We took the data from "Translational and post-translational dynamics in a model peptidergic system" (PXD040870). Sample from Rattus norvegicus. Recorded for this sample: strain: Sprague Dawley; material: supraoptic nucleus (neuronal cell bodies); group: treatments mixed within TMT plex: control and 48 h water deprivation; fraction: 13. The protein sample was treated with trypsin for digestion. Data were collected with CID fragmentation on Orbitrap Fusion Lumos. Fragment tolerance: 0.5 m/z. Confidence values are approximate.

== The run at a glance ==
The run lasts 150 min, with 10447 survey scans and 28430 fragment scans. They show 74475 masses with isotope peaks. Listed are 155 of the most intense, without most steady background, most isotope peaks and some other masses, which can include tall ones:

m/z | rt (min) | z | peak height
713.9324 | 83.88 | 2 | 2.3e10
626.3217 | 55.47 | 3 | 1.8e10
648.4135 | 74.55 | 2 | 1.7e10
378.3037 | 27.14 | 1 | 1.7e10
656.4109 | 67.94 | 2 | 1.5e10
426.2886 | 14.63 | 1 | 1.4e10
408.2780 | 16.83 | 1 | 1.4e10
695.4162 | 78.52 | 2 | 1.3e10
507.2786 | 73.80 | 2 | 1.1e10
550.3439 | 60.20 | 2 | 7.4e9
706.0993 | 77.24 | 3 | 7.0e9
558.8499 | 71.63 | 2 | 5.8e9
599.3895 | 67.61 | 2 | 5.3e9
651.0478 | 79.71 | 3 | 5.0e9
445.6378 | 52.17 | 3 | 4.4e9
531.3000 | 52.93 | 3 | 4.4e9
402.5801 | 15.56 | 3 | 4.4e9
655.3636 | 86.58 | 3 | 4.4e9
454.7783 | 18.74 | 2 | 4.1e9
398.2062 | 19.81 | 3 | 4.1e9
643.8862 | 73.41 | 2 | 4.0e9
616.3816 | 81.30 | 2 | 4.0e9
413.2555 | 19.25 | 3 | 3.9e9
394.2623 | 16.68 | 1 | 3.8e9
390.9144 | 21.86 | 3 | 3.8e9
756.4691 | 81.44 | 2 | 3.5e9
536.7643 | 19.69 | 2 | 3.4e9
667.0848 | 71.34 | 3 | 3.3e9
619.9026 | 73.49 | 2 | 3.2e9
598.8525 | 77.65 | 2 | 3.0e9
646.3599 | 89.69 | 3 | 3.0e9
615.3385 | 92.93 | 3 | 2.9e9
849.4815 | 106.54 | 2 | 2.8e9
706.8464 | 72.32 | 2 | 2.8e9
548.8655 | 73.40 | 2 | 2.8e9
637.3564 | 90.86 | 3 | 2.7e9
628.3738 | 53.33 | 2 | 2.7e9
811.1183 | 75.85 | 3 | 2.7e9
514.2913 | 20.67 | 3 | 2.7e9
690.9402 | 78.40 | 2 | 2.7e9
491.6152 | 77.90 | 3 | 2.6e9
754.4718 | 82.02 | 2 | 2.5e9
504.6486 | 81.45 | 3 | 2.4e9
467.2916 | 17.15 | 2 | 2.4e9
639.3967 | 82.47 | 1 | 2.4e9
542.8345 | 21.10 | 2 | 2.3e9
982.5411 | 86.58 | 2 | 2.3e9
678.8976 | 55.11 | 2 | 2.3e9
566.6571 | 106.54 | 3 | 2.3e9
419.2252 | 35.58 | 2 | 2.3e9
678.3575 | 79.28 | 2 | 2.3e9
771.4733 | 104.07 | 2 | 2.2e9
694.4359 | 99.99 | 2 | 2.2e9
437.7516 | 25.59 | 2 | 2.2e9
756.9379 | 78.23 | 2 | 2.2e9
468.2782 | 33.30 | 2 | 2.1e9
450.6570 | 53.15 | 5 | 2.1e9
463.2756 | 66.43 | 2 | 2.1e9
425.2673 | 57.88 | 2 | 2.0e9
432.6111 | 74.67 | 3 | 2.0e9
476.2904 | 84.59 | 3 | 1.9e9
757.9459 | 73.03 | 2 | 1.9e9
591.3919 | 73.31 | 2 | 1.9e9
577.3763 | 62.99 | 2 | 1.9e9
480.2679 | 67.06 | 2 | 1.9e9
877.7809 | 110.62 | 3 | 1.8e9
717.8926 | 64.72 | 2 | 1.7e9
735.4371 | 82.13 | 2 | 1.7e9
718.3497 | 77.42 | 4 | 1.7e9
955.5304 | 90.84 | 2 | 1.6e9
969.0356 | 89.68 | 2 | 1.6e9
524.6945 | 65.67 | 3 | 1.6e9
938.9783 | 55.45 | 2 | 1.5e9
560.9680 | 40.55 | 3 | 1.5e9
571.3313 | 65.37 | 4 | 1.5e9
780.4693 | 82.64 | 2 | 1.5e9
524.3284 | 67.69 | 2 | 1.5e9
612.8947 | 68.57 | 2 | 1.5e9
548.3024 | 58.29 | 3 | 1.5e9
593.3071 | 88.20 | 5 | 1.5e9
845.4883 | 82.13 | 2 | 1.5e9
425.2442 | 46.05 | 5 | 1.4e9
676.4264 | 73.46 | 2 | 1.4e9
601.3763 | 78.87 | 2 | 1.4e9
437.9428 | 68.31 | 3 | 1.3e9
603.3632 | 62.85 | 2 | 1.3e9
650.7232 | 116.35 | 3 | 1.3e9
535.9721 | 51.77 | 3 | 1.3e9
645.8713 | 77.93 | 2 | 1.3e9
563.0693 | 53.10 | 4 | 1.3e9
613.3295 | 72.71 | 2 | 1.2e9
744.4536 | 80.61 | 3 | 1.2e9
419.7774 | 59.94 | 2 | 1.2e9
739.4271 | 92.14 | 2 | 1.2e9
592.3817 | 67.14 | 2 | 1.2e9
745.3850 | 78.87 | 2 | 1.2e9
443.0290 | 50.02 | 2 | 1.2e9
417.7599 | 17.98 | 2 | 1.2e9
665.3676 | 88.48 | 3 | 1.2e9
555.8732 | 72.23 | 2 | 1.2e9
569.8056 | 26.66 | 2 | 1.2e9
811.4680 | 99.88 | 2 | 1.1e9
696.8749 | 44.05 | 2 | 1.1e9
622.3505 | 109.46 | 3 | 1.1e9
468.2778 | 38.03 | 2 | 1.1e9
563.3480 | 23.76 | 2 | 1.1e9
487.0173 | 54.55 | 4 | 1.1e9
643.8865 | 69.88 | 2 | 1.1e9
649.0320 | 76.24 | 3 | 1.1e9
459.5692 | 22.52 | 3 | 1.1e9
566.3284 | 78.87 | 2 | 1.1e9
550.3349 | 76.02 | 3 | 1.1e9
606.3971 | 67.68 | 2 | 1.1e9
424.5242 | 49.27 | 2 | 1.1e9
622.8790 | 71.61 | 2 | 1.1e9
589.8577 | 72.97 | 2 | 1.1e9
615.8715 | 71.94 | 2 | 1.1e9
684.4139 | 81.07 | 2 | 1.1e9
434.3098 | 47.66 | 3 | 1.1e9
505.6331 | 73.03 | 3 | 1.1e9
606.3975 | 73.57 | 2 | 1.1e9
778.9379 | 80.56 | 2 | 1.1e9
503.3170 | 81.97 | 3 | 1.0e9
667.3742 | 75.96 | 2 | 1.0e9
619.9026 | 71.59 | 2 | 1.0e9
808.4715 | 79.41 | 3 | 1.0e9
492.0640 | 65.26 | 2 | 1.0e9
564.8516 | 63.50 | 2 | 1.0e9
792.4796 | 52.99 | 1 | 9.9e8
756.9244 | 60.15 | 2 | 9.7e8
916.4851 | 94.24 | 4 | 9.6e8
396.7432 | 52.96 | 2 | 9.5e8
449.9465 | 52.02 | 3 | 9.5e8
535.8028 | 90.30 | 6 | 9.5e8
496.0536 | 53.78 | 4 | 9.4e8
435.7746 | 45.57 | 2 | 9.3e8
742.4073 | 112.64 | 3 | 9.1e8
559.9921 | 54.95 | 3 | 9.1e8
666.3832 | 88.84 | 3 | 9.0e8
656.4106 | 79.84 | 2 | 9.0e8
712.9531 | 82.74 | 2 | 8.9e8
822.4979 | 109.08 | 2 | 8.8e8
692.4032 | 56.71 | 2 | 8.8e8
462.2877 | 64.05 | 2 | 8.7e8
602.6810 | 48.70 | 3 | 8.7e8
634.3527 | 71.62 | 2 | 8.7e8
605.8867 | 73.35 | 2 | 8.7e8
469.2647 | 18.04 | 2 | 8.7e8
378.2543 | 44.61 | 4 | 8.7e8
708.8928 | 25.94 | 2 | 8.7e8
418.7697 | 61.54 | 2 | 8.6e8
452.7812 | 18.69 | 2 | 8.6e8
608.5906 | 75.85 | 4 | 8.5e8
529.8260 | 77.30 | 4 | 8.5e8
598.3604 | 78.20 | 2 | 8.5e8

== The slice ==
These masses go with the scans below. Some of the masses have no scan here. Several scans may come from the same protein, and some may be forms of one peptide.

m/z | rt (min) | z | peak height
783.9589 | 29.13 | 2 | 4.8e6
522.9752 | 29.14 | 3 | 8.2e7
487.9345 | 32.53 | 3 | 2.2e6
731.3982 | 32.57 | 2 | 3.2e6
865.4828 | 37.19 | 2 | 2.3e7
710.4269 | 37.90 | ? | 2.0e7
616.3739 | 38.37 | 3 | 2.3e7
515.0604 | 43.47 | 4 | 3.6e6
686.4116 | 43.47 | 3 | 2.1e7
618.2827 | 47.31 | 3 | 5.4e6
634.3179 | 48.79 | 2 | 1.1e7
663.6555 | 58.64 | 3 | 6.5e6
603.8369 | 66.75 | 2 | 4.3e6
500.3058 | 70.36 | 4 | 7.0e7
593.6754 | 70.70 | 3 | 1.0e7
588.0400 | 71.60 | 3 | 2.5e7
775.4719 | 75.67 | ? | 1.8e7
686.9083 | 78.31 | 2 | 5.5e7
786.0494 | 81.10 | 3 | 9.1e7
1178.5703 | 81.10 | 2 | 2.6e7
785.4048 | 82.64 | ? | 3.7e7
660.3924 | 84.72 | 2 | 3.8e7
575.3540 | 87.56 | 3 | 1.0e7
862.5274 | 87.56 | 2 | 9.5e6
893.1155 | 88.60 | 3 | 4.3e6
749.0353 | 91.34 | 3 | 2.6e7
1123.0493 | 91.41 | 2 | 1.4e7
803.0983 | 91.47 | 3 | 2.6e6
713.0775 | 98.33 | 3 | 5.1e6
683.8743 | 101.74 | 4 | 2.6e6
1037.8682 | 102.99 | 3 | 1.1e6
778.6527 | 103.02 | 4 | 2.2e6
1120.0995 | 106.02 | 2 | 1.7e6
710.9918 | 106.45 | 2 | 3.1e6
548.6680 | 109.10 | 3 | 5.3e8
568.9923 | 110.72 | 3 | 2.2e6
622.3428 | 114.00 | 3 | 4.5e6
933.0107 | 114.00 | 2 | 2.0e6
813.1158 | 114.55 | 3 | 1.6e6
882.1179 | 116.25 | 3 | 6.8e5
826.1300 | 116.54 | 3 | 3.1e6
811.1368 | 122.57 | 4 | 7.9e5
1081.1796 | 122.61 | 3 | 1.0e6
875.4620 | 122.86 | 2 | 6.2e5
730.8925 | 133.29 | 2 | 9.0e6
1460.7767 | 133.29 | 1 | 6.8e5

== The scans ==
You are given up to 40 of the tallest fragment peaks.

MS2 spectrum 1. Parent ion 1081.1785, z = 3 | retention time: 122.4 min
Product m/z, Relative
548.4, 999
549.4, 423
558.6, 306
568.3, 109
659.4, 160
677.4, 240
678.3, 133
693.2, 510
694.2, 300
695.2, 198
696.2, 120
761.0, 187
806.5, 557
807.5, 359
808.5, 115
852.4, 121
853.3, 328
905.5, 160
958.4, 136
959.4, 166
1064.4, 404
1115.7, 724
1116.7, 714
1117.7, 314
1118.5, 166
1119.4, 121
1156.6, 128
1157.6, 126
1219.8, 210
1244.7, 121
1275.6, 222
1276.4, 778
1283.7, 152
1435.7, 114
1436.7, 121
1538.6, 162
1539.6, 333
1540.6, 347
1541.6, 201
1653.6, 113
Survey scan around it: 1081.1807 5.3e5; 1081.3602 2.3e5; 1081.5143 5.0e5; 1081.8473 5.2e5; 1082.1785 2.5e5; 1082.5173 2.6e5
Peptide: C(cam)C(cam)AEGDPPAC(cam)YGTVLAEFQPLVEEPK(tmtpro) - 0.90
Labelled peaks: y2 (548.4), y3 (677.4), y4 (806.5), y5 (905.5), y7 (1115.7), y7^2 (558.6), y12^2 (852.4), y20^2 (1275.6), b6 (693.2), b9 (958.4), b14 (1538.6), y3-18 (659.4), y2+i (549.4), y3+i (678.3), b6+i (694.2), y4+i (807.5)

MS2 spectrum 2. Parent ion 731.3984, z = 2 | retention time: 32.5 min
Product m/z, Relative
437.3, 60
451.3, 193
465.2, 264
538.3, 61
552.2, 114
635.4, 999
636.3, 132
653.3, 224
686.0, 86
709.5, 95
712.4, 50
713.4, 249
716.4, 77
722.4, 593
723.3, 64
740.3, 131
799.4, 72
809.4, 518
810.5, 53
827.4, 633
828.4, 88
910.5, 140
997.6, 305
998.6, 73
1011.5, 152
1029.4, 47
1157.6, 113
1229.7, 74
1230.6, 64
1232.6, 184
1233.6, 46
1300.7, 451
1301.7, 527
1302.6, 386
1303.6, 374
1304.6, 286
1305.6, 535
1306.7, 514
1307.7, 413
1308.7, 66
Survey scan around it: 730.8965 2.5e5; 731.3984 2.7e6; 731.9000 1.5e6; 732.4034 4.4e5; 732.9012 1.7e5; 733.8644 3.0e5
Peptide: (tmtpro)-C(cam)STSSPSK(tmtpro) - 0.99
Labelled peaks: y1 (451.3), y2 (538.3), y3 (635.4), y5 (809.4), y6 (910.5), y7 (997.6), b1 (465.2), b2 (552.2), b3 (653.3), b4 (740.3), b5 (827.4), b7 (1011.5), a1 (437.3), a4 (712.4), a5 (799.4), y3+i (636.3), y5+i (810.5), b5+i (828.4), y7+i (998.6)

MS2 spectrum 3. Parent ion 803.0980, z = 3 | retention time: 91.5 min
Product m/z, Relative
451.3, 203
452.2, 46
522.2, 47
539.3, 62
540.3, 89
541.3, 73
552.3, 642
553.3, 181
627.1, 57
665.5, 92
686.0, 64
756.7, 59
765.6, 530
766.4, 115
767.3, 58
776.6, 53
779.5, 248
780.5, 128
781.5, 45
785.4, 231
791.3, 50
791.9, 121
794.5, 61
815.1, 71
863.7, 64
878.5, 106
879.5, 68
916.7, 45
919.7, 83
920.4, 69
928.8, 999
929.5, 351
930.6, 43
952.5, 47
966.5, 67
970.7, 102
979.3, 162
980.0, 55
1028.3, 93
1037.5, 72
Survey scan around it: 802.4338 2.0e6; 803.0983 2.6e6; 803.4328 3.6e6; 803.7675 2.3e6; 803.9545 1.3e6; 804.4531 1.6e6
Peptide: (tmtpro)-TAN(deam)C(cam)TLANTNYVNITK(tmtpro) - 0.80; or something unlisted - 0.20
Labelled peaks: y1 (451.3), y2 (552.3), y3 (665.5), y4 (779.5), y5 (878.5), y9^2 (686.0), b6 (966.5), b7 (1037.5), b11^2 (765.6), b12^2 (815.1), b14^2 (928.8), b15^2 (979.3), b14-18^2 (919.7), y1+i (452.2), y2+i (553.3), y4+i (780.5), y5+i (879.5)

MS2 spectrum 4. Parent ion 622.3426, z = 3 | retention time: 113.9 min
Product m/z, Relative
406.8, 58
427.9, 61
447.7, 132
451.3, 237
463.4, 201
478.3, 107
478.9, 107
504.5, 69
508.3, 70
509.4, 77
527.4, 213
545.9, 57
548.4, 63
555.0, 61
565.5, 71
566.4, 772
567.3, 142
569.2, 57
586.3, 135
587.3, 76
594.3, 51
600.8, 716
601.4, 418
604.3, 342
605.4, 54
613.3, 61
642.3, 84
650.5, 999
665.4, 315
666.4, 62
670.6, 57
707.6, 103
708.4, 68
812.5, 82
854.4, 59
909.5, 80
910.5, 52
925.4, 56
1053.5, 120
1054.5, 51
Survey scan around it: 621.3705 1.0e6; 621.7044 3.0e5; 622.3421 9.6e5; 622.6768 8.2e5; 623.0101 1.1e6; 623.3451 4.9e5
Peptide: (tmtpro)-VMGDFAQFVDK(tmtpro) - 0.99
Labelled peaks: y1 (451.3), y2 (566.4), y3 (665.4), y4 (812.5), y4^2 (406.8), b5 (854.4), b5^2 (427.9), b6 (925.4), b6^2 (463.4), b7 (1053.5), b7^2 (527.4), b8^2 (600.8), b9^2 (650.5), y2-18 (548.4), y2+i (567.3), y3+i (666.4), b7+i (1054.5)

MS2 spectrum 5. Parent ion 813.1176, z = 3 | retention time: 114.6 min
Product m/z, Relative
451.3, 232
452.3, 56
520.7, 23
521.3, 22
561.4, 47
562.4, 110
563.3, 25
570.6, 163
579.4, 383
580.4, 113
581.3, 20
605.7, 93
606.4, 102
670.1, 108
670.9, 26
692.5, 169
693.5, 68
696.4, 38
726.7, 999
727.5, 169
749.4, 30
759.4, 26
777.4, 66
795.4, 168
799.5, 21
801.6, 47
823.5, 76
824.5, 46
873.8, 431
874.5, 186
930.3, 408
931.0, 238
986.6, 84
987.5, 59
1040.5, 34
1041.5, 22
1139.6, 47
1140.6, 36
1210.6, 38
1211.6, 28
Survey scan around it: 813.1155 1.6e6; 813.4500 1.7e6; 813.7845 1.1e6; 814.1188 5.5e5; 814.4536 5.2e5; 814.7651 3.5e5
Peptide: (tmtpro)-SLDEYQVAQLYMIQK(tmtpro) - 0.99
Labelled peaks: y1 (451.3), y2 (579.4), y3 (692.5), y4 (823.5), y5 (986.6), b4 (749.4), b6 (1040.5), b7 (1139.6), b7^2 (570.6), b8 (1210.6), b8^2 (605.7), b9^2 (670.1), b10^2 (726.7), b12^2 (873.8), b13^2 (930.3), y2-17 (562.4), y1+i (452.3), y2-17+i (563.3), y2+i (580.4), y3+i (693.5), y4+i (824.5), y5+i (987.5), b6+i (1041.5), b7+i (1140.6), b8+i (1211.6)

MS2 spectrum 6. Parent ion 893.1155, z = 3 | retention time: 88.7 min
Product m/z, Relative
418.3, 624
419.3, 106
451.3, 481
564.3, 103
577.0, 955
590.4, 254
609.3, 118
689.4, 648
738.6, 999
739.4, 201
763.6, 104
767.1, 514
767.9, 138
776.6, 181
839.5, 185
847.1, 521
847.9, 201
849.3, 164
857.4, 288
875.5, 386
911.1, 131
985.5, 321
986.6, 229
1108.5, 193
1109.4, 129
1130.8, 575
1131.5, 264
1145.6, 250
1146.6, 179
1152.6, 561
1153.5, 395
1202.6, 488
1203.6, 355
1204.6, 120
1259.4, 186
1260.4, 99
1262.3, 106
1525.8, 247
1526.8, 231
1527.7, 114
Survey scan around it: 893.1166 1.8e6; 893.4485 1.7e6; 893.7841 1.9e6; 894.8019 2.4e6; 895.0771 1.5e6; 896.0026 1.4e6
Peptide: (tmtpro)-LPGDGLQC(cam)GPPEPSEDDSAK(tmtpro) - 0.99
Labelled peaks: y1 (451.3), y3 (609.3), y5 (839.5), y8 (1152.6), y8^2 (577.0), y11^2 (738.6), y12^2 (767.1), y13^2 (847.1), y19^2 (1130.8), b1 (418.3), b6 (857.4), b7 (985.5), b8 (1145.6), b9 (1202.6), b12 (1525.8), b12^2 (763.6), y14^2 or b15-18^2 (911.1), b1+i (419.3), b7+i (986.6), b8+i (1146.6), y8+i (1153.5), b9+i (1203.6), b12+i (1526.8)

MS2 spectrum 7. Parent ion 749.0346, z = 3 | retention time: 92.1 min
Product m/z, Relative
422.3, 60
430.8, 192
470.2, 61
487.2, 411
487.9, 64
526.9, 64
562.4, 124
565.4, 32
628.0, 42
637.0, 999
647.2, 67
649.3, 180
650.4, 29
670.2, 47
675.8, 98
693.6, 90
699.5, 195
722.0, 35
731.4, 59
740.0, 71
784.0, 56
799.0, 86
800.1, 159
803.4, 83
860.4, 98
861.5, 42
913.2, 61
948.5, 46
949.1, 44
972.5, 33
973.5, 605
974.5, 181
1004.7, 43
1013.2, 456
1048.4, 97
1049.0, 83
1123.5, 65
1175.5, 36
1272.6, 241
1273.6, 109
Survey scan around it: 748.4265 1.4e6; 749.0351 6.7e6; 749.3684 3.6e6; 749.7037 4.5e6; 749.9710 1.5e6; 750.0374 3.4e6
Peptide: (tmtpro)-DDNPNLPPFQRPEAEAM - 0.99
Labelled peaks: y6 (647.2), y7 (803.4), y10 (1175.5), y11 (1272.6), y11^2 (637.0), y12^2 (693.6), y14^2 (799.0), b3 (649.3), b5 (860.4), b5^2 (430.8), b6 (973.5), b6^2 (487.2), b10^2 (722.0), b11^2 (800.1), b14^2 (948.5), b15^2 (1013.2), b16^2 (1048.4), y11-18^2 (628.0), b3+i (650.4), b5+i (861.5), b6+i (974.5), y11+i (1273.6)

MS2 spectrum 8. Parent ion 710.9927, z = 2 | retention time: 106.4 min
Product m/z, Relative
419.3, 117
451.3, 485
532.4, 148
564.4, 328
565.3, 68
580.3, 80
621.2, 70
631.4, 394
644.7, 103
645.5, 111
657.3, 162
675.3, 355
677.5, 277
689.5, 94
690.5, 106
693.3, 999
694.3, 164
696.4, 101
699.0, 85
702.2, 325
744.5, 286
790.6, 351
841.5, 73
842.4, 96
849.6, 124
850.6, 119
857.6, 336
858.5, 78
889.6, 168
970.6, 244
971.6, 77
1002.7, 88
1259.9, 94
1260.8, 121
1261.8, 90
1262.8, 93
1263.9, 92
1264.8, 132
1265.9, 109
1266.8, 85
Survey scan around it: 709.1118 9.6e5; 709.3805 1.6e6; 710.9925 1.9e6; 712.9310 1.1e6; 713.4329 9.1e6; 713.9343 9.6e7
Peptide: (tmtpro)-NLVLILK(tmtpro) - 0.99
Labelled peaks: y1 (451.3), y2 (564.4), y3 (677.5), y4 (790.6), y5 (889.6), y6 (1002.7), b1 (419.3), b2 (532.4), b3 (631.4), b4 (744.5), b5 (857.6), b6 (970.6), parent-18^2 (702.2), y2+i (565.3), b5+i (858.5), b6+i (971.6)

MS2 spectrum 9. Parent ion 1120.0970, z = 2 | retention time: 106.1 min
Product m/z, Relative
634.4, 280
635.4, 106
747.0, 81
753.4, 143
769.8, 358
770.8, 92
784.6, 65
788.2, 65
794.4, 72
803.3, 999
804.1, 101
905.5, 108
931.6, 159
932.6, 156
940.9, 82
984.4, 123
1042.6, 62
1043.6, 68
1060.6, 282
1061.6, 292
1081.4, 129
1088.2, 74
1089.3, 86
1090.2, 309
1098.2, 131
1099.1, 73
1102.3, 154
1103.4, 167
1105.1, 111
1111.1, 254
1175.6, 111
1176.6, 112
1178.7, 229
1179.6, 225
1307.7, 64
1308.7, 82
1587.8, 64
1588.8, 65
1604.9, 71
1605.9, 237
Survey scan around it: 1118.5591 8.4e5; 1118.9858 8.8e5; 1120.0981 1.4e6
Peptide: (tmtpro)-TLDSWRDEFLIQASPR with an M+1 precursor - 0.95
Labelled peaks: y7 (784.6), y8 (931.6), y9 (1060.6), y10 (1175.6), y13 (1604.9), y13^2 (803.3), b3 (634.4), b7 (1178.7), b8 (1307.7), y9-18 (1042.6), y9-17 (1043.6), y13-17 (1587.8), b3+i (635.4), y13-17+i (1588.8)

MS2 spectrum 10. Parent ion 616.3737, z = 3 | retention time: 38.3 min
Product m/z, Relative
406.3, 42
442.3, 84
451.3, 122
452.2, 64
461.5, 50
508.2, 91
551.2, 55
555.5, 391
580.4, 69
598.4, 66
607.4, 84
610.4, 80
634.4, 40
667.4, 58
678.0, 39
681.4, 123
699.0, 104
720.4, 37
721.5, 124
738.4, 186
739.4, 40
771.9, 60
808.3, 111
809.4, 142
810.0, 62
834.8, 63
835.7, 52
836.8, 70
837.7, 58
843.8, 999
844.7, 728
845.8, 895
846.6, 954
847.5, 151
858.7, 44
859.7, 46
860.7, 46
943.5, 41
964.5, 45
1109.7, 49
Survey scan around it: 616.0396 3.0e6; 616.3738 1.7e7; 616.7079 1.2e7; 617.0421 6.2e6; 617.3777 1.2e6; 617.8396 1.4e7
Peptide: (tmtpro)-TSSSAPEK(tmtpro)K(tmtpro) - 0.99
Labelled peaks: y1 (451.3), y2^2 (442.3), y4 (1109.7), y4^2 (555.5), y6^2 (634.4), y7^2 (678.0), y8^2 (721.5), b1 (406.3), b3 (580.4), b4 (667.4), b5 (738.4), b7 (964.5), b8^2 (699.0), b5-18 (720.4), b5+i (739.4)

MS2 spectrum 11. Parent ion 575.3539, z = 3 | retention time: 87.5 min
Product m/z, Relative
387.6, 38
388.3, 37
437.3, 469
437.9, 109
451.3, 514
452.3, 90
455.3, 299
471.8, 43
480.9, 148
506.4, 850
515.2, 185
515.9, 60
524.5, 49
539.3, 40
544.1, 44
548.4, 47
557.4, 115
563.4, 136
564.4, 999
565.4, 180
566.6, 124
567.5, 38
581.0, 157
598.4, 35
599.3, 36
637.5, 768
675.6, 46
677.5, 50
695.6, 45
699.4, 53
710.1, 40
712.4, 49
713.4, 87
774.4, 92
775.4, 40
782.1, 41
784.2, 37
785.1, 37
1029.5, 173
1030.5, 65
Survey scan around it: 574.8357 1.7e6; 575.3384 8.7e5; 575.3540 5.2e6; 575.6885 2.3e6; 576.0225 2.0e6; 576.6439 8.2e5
Peptide: (tmtpro)-TAPAEVSSIIK(tmtpro) - 0.90
Labelled peaks: y1 (451.3), y2 (564.4), y3 (677.5), b5 (774.4), b6^2 (437.3), b7^2 (480.9), b8^2 (524.5), b9^2 (581.0), b10^2 (637.5), b7-18^2 (471.8), b8-18 (1029.5), b8-18^2 (515.2), y1+i (452.3), y2+i (565.4), b5+i (775.4), b8-18+i (1030.5)

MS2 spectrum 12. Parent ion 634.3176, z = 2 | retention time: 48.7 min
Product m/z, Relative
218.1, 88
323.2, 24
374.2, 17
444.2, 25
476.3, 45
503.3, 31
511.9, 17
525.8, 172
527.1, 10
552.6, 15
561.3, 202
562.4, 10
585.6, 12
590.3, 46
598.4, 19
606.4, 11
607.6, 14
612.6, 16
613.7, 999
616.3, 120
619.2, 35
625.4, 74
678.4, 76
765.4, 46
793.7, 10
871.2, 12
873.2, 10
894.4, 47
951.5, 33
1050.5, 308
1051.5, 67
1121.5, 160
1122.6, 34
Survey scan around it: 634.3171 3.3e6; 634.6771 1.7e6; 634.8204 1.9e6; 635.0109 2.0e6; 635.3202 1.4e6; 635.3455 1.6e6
Peptide: (tmtpro)-C(cam)NVSEGVAQ - 0.99
Labelled peaks: y2 (218.1), y5 (503.3), y6 (590.3), b3 (678.4), b4 (765.4), b5 (894.4), b6 (951.5), b7 (1050.5), b8 (1121.5), b2-18 (561.3), parent-18^2 (625.4), b2-18+i (562.4), b7+i (1051.5), b8+i (1122.6)

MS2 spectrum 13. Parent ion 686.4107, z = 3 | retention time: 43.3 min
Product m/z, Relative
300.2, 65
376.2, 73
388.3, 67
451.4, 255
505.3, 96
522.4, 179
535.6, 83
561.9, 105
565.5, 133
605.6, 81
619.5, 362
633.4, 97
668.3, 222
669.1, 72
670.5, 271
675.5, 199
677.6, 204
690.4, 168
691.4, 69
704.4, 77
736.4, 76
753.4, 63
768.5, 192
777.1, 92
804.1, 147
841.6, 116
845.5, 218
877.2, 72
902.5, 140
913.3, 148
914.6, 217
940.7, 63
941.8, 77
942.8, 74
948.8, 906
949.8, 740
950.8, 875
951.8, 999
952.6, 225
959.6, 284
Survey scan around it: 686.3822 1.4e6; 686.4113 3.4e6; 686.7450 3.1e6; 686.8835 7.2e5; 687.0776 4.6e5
Peptide: (tmtpro)-AEQAGSSK(tmtpro)PAAK(tmtpro) - 0.99
Labelled peaks: y1 (451.4), y2 (522.4), y4 (690.4), y5^2 (561.9), y6^2 (605.6), y8^2 (677.6), y10^2 (777.1), y11^2 (841.6), b1 (376.2), b2 (505.3), b3 (633.4), b4 (704.4), b11^2 (804.1), b8-18^2 (675.5), y4+i (691.4)

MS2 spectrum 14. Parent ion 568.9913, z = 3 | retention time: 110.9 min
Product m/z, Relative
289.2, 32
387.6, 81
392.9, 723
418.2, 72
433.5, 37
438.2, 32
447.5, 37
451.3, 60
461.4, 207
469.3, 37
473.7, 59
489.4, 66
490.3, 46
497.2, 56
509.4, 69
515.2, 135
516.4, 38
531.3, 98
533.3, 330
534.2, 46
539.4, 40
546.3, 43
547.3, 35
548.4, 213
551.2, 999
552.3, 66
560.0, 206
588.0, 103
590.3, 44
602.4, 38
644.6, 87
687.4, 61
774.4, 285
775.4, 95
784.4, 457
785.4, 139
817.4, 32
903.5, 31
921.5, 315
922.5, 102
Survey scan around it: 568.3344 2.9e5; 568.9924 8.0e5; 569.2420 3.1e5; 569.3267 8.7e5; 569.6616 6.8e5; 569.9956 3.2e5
Peptide: (tmtpro)-ALIDGFPGVLENR - 0.99
Labelled peaks: y2 (289.2), y3 (418.2), y4 (531.3), y6 (687.4), y7 (784.4), y7^2 (392.9), b2 (489.4), b3 (602.4), b5 (774.4), b6 (921.5), b9^2 (588.0), b10^2 (644.6), b6-18 (903.5), a2 or b6^2 (461.4), b5+i (775.4), y7+i (785.4), b6+i (922.5)

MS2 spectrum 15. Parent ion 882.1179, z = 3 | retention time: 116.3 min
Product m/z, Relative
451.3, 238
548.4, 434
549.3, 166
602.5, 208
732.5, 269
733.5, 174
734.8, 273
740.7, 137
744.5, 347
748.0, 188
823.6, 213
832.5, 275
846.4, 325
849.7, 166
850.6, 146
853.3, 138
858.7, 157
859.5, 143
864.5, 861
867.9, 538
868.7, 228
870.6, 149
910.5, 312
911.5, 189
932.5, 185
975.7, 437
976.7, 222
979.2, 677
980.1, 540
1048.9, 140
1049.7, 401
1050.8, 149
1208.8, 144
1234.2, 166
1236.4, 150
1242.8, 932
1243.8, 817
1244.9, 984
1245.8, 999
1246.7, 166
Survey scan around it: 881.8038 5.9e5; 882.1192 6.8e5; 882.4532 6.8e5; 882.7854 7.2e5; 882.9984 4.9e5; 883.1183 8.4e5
Peptide: (tmtpro)-GADC(cam)C(cam)VLVFDVTAPNTFK(tmtpro) and a sodium ion in place of a proton (+21.982 Da), position not fixed by the fragments - 0.40; or something unlisted - 0.60
Labelled peaks: y1 (451.3), y5 (910.5), y15^2 (1048.9), b3 (548.4), b10^2 (732.5), b12^2 (832.5), b13^2 (867.9), b12-18^2 (823.6), b3+i (549.3), y5+i (911.5)

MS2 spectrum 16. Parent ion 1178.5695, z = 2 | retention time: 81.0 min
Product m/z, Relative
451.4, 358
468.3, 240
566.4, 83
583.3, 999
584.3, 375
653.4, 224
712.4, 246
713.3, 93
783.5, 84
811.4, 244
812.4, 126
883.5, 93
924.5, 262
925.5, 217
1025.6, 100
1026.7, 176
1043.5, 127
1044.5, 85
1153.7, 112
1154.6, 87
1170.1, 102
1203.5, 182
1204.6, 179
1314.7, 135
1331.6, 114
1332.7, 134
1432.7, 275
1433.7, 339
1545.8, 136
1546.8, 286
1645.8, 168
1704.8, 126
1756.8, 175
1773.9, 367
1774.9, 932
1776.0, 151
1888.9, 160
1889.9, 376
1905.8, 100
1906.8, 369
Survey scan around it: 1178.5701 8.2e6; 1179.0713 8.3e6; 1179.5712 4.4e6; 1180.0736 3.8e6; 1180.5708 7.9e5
Peptide: (tmtpro)-YN(deam)EVLTQC(cam)C(cam)TESDK(tmtpro) - 0.99
Labelled peaks: y1 (451.4), y2 (566.4), y3 (653.4), y5 (883.5), y6 (1043.5), y7 (1203.5), y8 (1331.6), y9 (1432.7), y10 (1545.8), y12 (1773.9), y13 (1888.9), b1 (468.3), b2 (583.3), b3 (712.4), b4 (811.4), b5 (924.5), b6 (1025.6), b7 (1153.7), b13 (1905.8), y8-17 (1314.7), y12-17 (1756.8), a4 (783.5), b2+i (584.3), b3+i (713.3), b4+i (812.4), y6+i (1044.5), b7+i (1154.6)

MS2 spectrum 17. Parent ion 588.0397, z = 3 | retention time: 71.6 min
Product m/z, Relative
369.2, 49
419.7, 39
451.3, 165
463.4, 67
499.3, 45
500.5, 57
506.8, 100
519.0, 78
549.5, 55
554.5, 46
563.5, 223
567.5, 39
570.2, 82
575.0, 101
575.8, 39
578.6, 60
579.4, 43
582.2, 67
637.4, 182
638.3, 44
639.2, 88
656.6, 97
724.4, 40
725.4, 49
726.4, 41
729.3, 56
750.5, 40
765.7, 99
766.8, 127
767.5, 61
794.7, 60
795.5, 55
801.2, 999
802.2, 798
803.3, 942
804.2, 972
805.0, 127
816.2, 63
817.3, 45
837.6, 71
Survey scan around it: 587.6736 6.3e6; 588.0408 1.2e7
Peptide: (tmtpro)-K(tmtpro)TSSLWK(tmtpro) - 0.90
Labelled peaks: y1 (451.3), y2 (637.4), y3 (750.5), y4 (837.6), b4^2 (506.8), b5^2 (563.5), b6^2 (656.6), y2+i (638.3)

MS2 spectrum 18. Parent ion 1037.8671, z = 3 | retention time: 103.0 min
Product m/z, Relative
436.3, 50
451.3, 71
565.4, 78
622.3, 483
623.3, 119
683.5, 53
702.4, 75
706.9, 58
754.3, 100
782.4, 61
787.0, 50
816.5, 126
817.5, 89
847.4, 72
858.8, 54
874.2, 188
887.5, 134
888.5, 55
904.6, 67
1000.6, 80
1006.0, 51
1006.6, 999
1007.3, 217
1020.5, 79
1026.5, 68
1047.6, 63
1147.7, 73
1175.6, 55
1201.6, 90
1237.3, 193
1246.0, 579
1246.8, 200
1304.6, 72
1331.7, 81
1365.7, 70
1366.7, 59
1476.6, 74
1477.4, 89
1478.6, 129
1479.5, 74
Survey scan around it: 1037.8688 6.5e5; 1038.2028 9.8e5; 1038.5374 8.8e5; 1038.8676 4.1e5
Peptide: (tmtpro)-MADPQSIQESQNLSMFLANHNK(tmtpro) - 0.99
Labelled peaks: y1 (451.3), y2 (565.4), y3 (702.4), y4 (816.5), y5 (887.5), y6 (1000.6), y7 (1147.7), y9 (1365.7), y13^2 (904.6), y19^2 (1246.0), b1 (436.3), b3 (622.3), b5 (847.4), b7 (1047.6), b8 (1175.6), b9 (1304.6), b13^2 (874.2), y19-17^2 (1237.3), b3+i (623.3), y5+i (888.5), y9+i (1366.7)

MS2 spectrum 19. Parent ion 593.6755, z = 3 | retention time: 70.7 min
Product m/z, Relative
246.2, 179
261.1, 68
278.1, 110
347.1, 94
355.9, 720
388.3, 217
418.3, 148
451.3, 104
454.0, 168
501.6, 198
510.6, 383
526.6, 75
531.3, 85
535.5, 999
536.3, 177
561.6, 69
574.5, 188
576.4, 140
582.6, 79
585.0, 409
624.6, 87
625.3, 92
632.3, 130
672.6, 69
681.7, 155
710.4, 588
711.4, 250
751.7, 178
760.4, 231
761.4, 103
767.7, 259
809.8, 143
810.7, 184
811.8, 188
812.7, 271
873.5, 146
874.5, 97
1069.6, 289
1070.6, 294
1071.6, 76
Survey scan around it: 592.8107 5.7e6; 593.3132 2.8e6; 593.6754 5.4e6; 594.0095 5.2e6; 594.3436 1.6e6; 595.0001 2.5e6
Peptide: NYK(tmtpro)PVLQTIGDAR - 0.99
Labelled peaks: y2 (246.2), y4 (418.3), y5 (531.3), y6 (632.3), y7 (760.4), y8 (873.5), y10 (1069.6), y10^2 (535.5), y11^2 (751.7), b2 (278.1), b3 (710.4), b3^2 (355.9), b5^2 (454.0), b6^2 (510.6), b7^2 (574.5), b8^2 (625.3), b9^2 (681.7), b11^2 (767.7), b2-17 (261.1), b9-18^2 (672.6), y11^3 or b6-18^2 (501.6), b3+i (711.4), y7+i (761.4), y8+i (874.5)

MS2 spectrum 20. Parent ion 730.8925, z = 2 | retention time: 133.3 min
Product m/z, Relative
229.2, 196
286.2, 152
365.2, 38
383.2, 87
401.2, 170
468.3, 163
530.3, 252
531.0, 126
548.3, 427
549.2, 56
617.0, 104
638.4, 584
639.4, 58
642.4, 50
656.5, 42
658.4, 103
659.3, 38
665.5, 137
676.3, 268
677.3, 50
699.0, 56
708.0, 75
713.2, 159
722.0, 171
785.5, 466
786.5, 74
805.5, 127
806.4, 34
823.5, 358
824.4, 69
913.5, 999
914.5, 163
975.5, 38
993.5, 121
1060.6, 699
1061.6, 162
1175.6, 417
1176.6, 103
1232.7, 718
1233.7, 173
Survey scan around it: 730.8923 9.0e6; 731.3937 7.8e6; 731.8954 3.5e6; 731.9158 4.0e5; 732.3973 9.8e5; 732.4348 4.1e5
Peptide: (tmtpro)-YGIFQFDGPL - 0.99
Labelled peaks: y2 (229.2), y3 (286.2), y4 (401.2), y5 (548.3), y6 (676.3), y7 (823.5), y9 (993.5), b1 (468.3), b3 (638.4), b4 (785.5), b5 (913.5), b6 (1060.6), b7 (1175.6), b8 (1232.7), y4-18 (383.2), y5-18 (530.3), y6-18 (658.4), y7-18 (805.5), y9-18 (975.5), parent-18^2 (722.0), y5+i (549.2), b3+i (639.4), y6+i (677.3), b4+i (786.5), y7+i (824.4), b5+i (914.5), b6+i (1061.6), b7+i (1176.6), b8+i (1233.7)

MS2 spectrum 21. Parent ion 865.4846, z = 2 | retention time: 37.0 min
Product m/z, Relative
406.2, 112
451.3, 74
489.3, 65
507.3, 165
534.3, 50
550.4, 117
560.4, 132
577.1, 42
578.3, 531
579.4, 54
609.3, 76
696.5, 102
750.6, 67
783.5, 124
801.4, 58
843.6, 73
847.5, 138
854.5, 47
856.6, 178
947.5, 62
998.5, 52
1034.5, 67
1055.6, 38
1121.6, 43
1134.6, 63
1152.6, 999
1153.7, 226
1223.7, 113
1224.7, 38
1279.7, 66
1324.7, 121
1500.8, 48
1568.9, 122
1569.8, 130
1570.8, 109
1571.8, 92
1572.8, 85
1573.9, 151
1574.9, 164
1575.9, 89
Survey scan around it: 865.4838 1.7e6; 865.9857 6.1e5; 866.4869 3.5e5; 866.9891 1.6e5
Peptide: (tmtpro)-TTAPGGSASSGTK(tmtpro) - 0.99
Labelled peaks: y1 (451.3), y3 (609.3), y4 (696.5), y5 (783.5), y6 (854.5), y8 (998.5), y9 (1055.6), y10 (1152.6), y10^2 (577.1), y11 (1223.7), y12 (1324.7), b1 (406.2), b2 (507.3), b3 (578.3), b8 (947.5), b9 (1034.5), b10 (1121.6), b12 (1279.7), y2-18 (534.3), y10-18 (1134.6), b2-18 (489.3), b3-18 (560.4), a3 (550.4), parent-18^2 (856.6), b3+i (579.4), y10+i (1153.7), y11+i (1224.7)

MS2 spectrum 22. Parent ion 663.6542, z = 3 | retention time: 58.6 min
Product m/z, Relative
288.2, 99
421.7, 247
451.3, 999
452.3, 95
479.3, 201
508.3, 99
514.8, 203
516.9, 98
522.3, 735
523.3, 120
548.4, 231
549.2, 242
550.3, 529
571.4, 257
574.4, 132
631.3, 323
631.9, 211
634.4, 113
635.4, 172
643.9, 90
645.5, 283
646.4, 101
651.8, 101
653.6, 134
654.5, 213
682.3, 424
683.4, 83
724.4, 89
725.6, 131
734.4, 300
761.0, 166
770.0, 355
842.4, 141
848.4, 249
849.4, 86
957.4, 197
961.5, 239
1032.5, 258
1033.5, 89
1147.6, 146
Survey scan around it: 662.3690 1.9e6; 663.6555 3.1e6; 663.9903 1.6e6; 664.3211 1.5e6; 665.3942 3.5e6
Peptide: LRDNYGELADC(cam)C(cam)AK(tmtpro) - 0.99
Labelled peaks: y1 (451.3), y2 (522.3), y3 (682.3), y4 (842.4), y4^2 (421.7), y5 (957.4), y5^2 (479.3), y6^2 (514.8), y7^2 (571.4), b7 (848.4), b8 (961.5), b9 (1032.5), b9^2 (516.9), b10 (1147.6), b10^2 (574.4), b11^2 (654.5), b12^2 (734.4), b13^2 (770.0), b11-18^2 (645.5), b13-18^2 (761.0), a5 (634.4), y1+i (452.3), y2+i (523.3), y3+i (683.4), b7+i (849.4), b9+i (1033.5)

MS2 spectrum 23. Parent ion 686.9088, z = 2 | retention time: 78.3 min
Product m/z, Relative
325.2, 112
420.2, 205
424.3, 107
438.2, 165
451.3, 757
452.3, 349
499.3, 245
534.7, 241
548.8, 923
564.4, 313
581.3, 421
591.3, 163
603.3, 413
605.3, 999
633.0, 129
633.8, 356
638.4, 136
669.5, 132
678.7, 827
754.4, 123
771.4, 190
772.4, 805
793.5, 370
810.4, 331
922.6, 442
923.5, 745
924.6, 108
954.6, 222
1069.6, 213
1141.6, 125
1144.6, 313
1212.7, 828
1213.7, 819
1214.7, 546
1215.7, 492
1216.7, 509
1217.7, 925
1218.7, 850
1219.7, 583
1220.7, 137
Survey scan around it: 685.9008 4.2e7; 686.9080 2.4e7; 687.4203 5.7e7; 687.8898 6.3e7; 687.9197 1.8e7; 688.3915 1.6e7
Peptide: (tmtpro)-FEGGNLK(tmtpro) - 0.75; or something unlisted - 0.25
Labelled peaks: y1 (451.3), y2 (564.4), b2 (581.3), b3 (638.4), b6 (922.6), a1 (424.3)

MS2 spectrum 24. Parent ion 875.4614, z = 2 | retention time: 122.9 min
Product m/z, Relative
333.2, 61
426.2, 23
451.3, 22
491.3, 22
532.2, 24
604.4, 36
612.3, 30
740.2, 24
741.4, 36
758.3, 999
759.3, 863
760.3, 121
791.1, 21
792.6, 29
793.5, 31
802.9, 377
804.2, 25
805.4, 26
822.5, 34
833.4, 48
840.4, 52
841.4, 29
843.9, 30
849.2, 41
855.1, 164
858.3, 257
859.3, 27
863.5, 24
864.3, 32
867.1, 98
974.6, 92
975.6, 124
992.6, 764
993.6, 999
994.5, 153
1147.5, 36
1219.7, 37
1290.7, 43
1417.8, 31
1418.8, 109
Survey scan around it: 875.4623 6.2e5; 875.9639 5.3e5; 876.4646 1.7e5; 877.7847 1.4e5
Peptide: (tmtpro)-WLSTSIPEAQWQ - 0.99
Labelled peaks: y2 (333.2), y4 (532.2), y6 (758.3), b1 (491.3), b2 (604.4), b4 (792.6), b6 (992.6), b10 (1417.8), y6-18 (740.2), y6-17 (741.4), b6-18 (974.6), b6-17 (975.6)

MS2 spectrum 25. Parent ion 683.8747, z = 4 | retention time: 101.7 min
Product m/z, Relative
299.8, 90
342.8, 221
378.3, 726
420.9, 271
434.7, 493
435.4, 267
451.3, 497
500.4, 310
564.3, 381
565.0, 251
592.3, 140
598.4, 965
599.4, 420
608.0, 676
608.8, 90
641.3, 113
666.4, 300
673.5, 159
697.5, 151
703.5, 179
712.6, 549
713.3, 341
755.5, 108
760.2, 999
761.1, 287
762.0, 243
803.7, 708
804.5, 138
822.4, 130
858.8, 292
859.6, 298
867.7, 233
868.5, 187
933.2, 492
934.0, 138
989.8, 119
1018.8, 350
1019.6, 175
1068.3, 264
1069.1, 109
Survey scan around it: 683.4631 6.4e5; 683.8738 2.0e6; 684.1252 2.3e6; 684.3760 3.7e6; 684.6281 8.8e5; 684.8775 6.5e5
Peptide: (tmtpro)-IHEAIMQSPPIHDFDVFK(tmtpro) - 0.99
Labelled peaks: y1 (451.3), y2 (598.4), y2^2 (299.8), y3 (697.5), y10^2 (760.2), y11^2 (803.7), y12^2 (867.7), y13^2 (933.2), y14^2 (989.8), b3^2 (342.8), b4 (755.5), b4^2 (378.3), b5^2 (434.7), b6^2 (500.4), b7^2 (564.3), b8^2 (608.0), b13^3 (592.3), b14^3 (641.3), b15^2 (1018.8), b16^2 (1068.3), b16^3 (712.6), b3-18 (666.4), y2+i (599.4)

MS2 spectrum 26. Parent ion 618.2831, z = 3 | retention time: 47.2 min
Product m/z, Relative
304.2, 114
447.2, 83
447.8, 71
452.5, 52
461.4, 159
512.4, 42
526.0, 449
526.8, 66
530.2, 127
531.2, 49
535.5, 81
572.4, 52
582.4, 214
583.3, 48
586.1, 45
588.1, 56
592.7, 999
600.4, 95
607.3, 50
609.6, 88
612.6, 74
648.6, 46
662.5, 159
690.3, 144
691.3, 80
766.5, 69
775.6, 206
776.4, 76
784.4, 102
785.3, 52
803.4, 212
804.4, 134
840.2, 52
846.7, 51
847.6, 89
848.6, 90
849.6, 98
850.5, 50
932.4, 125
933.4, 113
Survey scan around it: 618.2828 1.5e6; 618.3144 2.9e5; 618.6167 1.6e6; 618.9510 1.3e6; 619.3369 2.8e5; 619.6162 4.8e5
Peptide: (tmtpro)-MSC(cam)THELC(cam)PEER - 0.99
Labelled peaks: y2 (304.2), y4 (530.2), y5 (690.3), y6 (803.4), y7 (932.4), y8^2 (535.5), y9^2 (586.1), b4 (784.4), b5^2 (461.4), b6^2 (526.0), b7^2 (582.4), b8^2 (662.5), b10^2 (775.6), y4+i (531.2), y5+i (691.3), b4+i (785.3), y6+i (804.4)

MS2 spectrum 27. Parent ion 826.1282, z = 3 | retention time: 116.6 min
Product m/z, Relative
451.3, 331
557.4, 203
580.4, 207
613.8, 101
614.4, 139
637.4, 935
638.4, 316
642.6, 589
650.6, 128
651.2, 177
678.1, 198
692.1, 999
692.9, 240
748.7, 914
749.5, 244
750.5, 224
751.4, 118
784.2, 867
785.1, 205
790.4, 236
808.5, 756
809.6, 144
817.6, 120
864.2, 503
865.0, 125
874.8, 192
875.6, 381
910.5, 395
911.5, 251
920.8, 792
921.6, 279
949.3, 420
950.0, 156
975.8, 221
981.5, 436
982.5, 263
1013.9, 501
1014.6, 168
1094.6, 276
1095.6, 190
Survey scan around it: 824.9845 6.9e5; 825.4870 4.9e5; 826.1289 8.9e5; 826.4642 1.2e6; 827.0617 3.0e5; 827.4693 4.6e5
Peptide: (tmtpro)-VN(deam)HALSEGLGVIAC(cam)IGEK(tmtpro) - 0.85; or something unlisted - 0.15
Labelled peaks: y1 (451.3), y2 (580.4), y3 (637.4), y4 (750.5), y5 (910.5), y6 (981.5), y7 (1094.6), y14^2 (875.6), b8^2 (557.4), b9^2 (613.8), b10^2 (642.6), b11^2 (692.1), b12^2 (748.7), b13^2 (784.2), b14^2 (864.2), b15^2 (920.8), b16^2 (949.3), b17^2 (1013.9), y3+i (638.4), y4+i (751.4), y5+i (911.5), y6+i (982.5)

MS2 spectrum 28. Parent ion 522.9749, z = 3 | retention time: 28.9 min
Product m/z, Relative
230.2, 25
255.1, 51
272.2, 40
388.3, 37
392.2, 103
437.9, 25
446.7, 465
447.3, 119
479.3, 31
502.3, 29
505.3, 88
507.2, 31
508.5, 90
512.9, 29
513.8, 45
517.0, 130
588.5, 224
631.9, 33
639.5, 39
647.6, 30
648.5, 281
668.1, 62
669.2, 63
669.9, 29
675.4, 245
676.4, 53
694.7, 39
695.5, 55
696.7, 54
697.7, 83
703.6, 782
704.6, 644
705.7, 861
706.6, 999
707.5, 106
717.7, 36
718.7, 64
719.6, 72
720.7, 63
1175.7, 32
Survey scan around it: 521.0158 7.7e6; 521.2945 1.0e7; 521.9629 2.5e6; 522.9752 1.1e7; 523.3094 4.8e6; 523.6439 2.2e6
Peptide: (tmtpro)-SPGETSK(tmtpro)PR - 0.99
Labelled peaks: y2 (272.2), y5^2 (446.7), y8 (1175.7), y8^2 (588.5), b1 (392.2), b4 (675.4), b7^2 (648.5), y2-17 (255.1), y5-18^2 (437.9), y6-18^2 (502.3), b7-18^2 (639.5), parent-18^3 (517.0), b4+i (676.4)

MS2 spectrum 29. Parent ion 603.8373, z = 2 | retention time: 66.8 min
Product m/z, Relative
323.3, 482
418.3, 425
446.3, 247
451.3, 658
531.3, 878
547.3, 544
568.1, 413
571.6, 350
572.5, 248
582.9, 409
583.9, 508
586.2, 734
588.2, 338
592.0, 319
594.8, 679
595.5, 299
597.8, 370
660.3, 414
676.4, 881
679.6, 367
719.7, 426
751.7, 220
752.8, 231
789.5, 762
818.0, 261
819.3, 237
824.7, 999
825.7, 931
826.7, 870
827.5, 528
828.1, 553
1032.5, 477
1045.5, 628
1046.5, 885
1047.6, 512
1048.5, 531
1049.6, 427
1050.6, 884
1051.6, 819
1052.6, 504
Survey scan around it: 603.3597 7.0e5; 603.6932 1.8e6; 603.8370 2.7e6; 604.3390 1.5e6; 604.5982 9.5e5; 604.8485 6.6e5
Peptide: (tmtpro)-LEELGGER - 0.75; or (tmtpro)-LEEVGAER - 0.20
The evidence is split between these peptides.
Labelled peaks under the best match: y5 (531.3), y6 (660.3), b2 (547.3), b3 (676.4), b7 (1032.5), b1 or y4 (418.3), b4 or y7 (789.5), parent-18^2 (594.8)

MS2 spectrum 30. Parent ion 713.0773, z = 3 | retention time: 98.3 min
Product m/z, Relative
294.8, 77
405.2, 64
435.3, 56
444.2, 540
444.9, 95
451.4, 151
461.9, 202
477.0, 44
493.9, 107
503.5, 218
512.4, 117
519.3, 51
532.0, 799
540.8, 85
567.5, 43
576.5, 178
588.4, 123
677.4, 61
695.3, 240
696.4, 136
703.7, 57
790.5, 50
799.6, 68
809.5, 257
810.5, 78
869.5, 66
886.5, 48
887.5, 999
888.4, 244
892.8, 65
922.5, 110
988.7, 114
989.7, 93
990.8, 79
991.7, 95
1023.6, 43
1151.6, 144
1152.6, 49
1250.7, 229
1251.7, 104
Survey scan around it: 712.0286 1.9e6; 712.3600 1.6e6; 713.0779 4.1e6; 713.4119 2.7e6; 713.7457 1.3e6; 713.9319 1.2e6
Peptide: (tmtpro)-DLYLLTGAVPSDHK(tmtpro) - 0.99
Labelled peaks: y1 (451.4), y2 (588.4), y2^2 (294.8), y4 (790.5), y5 (887.5), y6^2 (493.9), b4 (809.5), b5 (922.5), b5^2 (461.9), b6 (1023.6), b6^2 (512.4), b7^2 (540.8), b8 (1151.6), b8^2 (576.5), b9 (1250.7), y5-18 (869.5), b7-18^2 (532.0), b4+i (810.5), y5+i (888.4), b8+i (1152.6), b9+i (1251.7)

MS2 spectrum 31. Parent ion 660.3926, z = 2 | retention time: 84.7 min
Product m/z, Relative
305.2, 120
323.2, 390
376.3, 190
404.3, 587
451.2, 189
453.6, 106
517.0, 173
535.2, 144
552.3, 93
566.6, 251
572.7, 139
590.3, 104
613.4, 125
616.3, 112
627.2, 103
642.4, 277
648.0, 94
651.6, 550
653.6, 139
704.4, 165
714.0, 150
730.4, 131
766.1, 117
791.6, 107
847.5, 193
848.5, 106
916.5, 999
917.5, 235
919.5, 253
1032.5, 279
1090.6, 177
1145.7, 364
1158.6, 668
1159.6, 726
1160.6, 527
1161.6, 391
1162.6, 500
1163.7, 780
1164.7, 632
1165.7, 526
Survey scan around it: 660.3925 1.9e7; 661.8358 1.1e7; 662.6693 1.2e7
Peptide: (tmtpro)-VWNSQLIR - 0.99
Labelled peaks: y5 (616.3), y6 (730.4), y7 (916.5), b1 (404.3), b2 (590.3), b3 (704.4), b4 (791.6), b5 (919.5), b6 (1032.5), b7 (1145.7), a1 (376.3), parent-18^2 (651.6), y7+i (917.5)

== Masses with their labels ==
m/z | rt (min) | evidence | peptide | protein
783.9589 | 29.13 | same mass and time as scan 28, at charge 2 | (tmtpro)-SPGETSK(tmtpro)PR | Nsfl1c
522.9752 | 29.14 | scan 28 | (tmtpro)-SPGETSK(tmtpro)PR | Nsfl1c
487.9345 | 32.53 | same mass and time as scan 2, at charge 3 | (tmtpro)-C(cam)STSSPSK(tmtpro) | Cep170
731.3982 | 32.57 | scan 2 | (tmtpro)-C(cam)STSSPSK(tmtpro) | Cep170
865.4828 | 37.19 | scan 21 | (tmtpro)-TTAPGGSASSGTK(tmtpro) | Ckap5
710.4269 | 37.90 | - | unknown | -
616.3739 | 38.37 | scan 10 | (tmtpro)-TSSSAPEK(tmtpro)K(tmtpro) | Bsn
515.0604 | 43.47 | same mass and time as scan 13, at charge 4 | (tmtpro)-AEQAGSSK(tmtpro)PAAK(tmtpro) | Bsn
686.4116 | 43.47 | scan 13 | (tmtpro)-AEQAGSSK(tmtpro)PAAK(tmtpro) | Bsn
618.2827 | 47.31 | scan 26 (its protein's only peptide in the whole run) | (tmtpro)-MSC(cam)THELC(cam)PEER | Nckap1 (rests on one peptide)
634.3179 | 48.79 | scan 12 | (tmtpro)-C(cam)NVSEGVAQ | Tpi1
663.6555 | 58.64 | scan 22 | LRDNYGELADC(cam)C(cam)AK(tmtpro) | Alb
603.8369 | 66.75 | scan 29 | (tmtpro)-LEELGGER (uncertain) | Nos1 (or a close relative), if the peptide is right
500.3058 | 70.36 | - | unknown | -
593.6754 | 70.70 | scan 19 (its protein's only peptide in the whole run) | NYK(tmtpro)PVLQTIGDAR | Nceh1 (rests on one peptide)
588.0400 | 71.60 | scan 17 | (tmtpro)-K(tmtpro)TSSLWK(tmtpro) | Nos1
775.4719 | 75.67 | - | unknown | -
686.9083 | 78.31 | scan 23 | (tmtpro)-FEGGNLK(tmtpro) (uncertain) | Cyfip2, if the peptide is right
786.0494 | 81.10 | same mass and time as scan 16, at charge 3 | (tmtpro)-YN(deam)EVLTQC(cam)C(cam)TESDK(tmtpro) | Alb
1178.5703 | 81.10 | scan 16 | (tmtpro)-YN(deam)EVLTQC(cam)C(cam)TESDK(tmtpro) | Alb
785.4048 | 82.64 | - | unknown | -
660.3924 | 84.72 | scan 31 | (tmtpro)-VWNSQLIR | Nos1
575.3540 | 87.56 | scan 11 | (tmtpro)-TAPAEVSSIIK(tmtpro) | Arfgap3
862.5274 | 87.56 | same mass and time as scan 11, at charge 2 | (tmtpro)-TAPAEVSSIIK(tmtpro) | Arfgap3
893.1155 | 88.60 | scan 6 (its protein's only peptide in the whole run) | (tmtpro)-LPGDGLQC(cam)GPPEPSEDDSAK(tmtpro) | Lurap1 (rests on one peptide)
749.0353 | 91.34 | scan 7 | (tmtpro)-DDNPNLPPFQRPEAEAM | Alb
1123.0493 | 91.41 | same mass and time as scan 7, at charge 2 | (tmtpro)-DDNPNLPPFQRPEAEAM | Alb
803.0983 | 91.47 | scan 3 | (tmtpro)-TAN(deam)C(cam)TLANTNYVNITK(tmtpro) (uncertain) | Kcna2, if the peptide is right
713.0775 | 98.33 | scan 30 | (tmtpro)-DLYLLTGAVPSDHK(tmtpro) | Endod1
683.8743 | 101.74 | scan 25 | (tmtpro)-IHEAIMQSPPIHDFDVFK(tmtpro) | Armt1
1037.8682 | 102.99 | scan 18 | (tmtpro)-MADPQSIQESQNLSMFLANHNK(tmtpro) | a variant or close relative of Cyfip2
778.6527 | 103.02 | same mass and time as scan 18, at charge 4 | (tmtpro)-MADPQSIQESQNLSMFLANHNK(tmtpro) | a variant or close relative of Cyfip2
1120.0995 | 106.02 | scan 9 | (tmtpro)-TLDSWRDEFLIQASPR with an M+1 precursor | Rab7a
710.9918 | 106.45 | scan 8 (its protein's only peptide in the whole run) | (tmtpro)-NLVLILK(tmtpro) | Tgfbr3 (rests on one peptide)
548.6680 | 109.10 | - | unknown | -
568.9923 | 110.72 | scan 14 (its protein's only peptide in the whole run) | (tmtpro)-ALIDGFPGVLENR | Clvs1 (rests on one peptide)
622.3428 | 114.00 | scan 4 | (tmtpro)-VMGDFAQFVDK(tmtpro) | Alb
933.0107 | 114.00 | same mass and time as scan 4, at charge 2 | (tmtpro)-VMGDFAQFVDK(tmtpro) | Alb
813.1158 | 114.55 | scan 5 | (tmtpro)-SLDEYQVAQLYMIQK(tmtpro) | Pitpnm1
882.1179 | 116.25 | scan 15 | (tmtpro)-GADC(cam)C(cam)VLVFDVTAPNTFK(tmtpro) with a sodium ion in place of a proton (+21.982 Da) (unlocalised) (only a guess) | Rab7a, if the peptide is right
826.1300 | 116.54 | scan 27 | (tmtpro)-VN(deam)HALSEGLGVIAC(cam)IGEK(tmtpro) | Tpi1
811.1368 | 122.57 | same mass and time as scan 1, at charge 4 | C(cam)C(cam)AEGDPPAC(cam)YGTVLAEFQPLVEEPK(tmtpro) | Alb
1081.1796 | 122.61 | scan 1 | C(cam)C(cam)AEGDPPAC(cam)YGTVLAEFQPLVEEPK(tmtpro) | Alb
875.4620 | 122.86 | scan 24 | (tmtpro)-WLSTSIPEAQWQ | Fasn
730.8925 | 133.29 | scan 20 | (tmtpro)-YGIFQFDGPL | Armt1
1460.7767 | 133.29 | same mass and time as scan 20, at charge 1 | (tmtpro)-YGIFQFDGPL | Armt1

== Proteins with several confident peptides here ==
- Scans 1, 4, 7, 16 and 22: 5 peptides of Albumin (Alb, P02770). These scans cover residues 104-117, 131-147, 185-198, 384-409 and 571-581 of its 608 residues.
- Scans 10 and 13: 2 peptides of Protein bassoon (Bsn, O88778). These scans cover residues 598-606 and 3853-3864 of its 3938 residues.
- Scans 12 and 27: 2 peptides of Triosephosphate isomerase (Tpi1, P48500). These scans cover residues 114-131 and 195-203 of its 249 residues.
- Scans 17 and 31: 2 peptides of Nitric oxide synthase 1 (Nos1, P29476). These scans cover residues 474-481 and 620-626 of its 1429 residues. Scan 29 may belong here too.
- Scans 20 and 25: 2 peptides of Damage-control phosphatase ARMT1 (Armt1, Q6AYT5). These scans cover residues 124-141 and 430-439 of its 439 residues.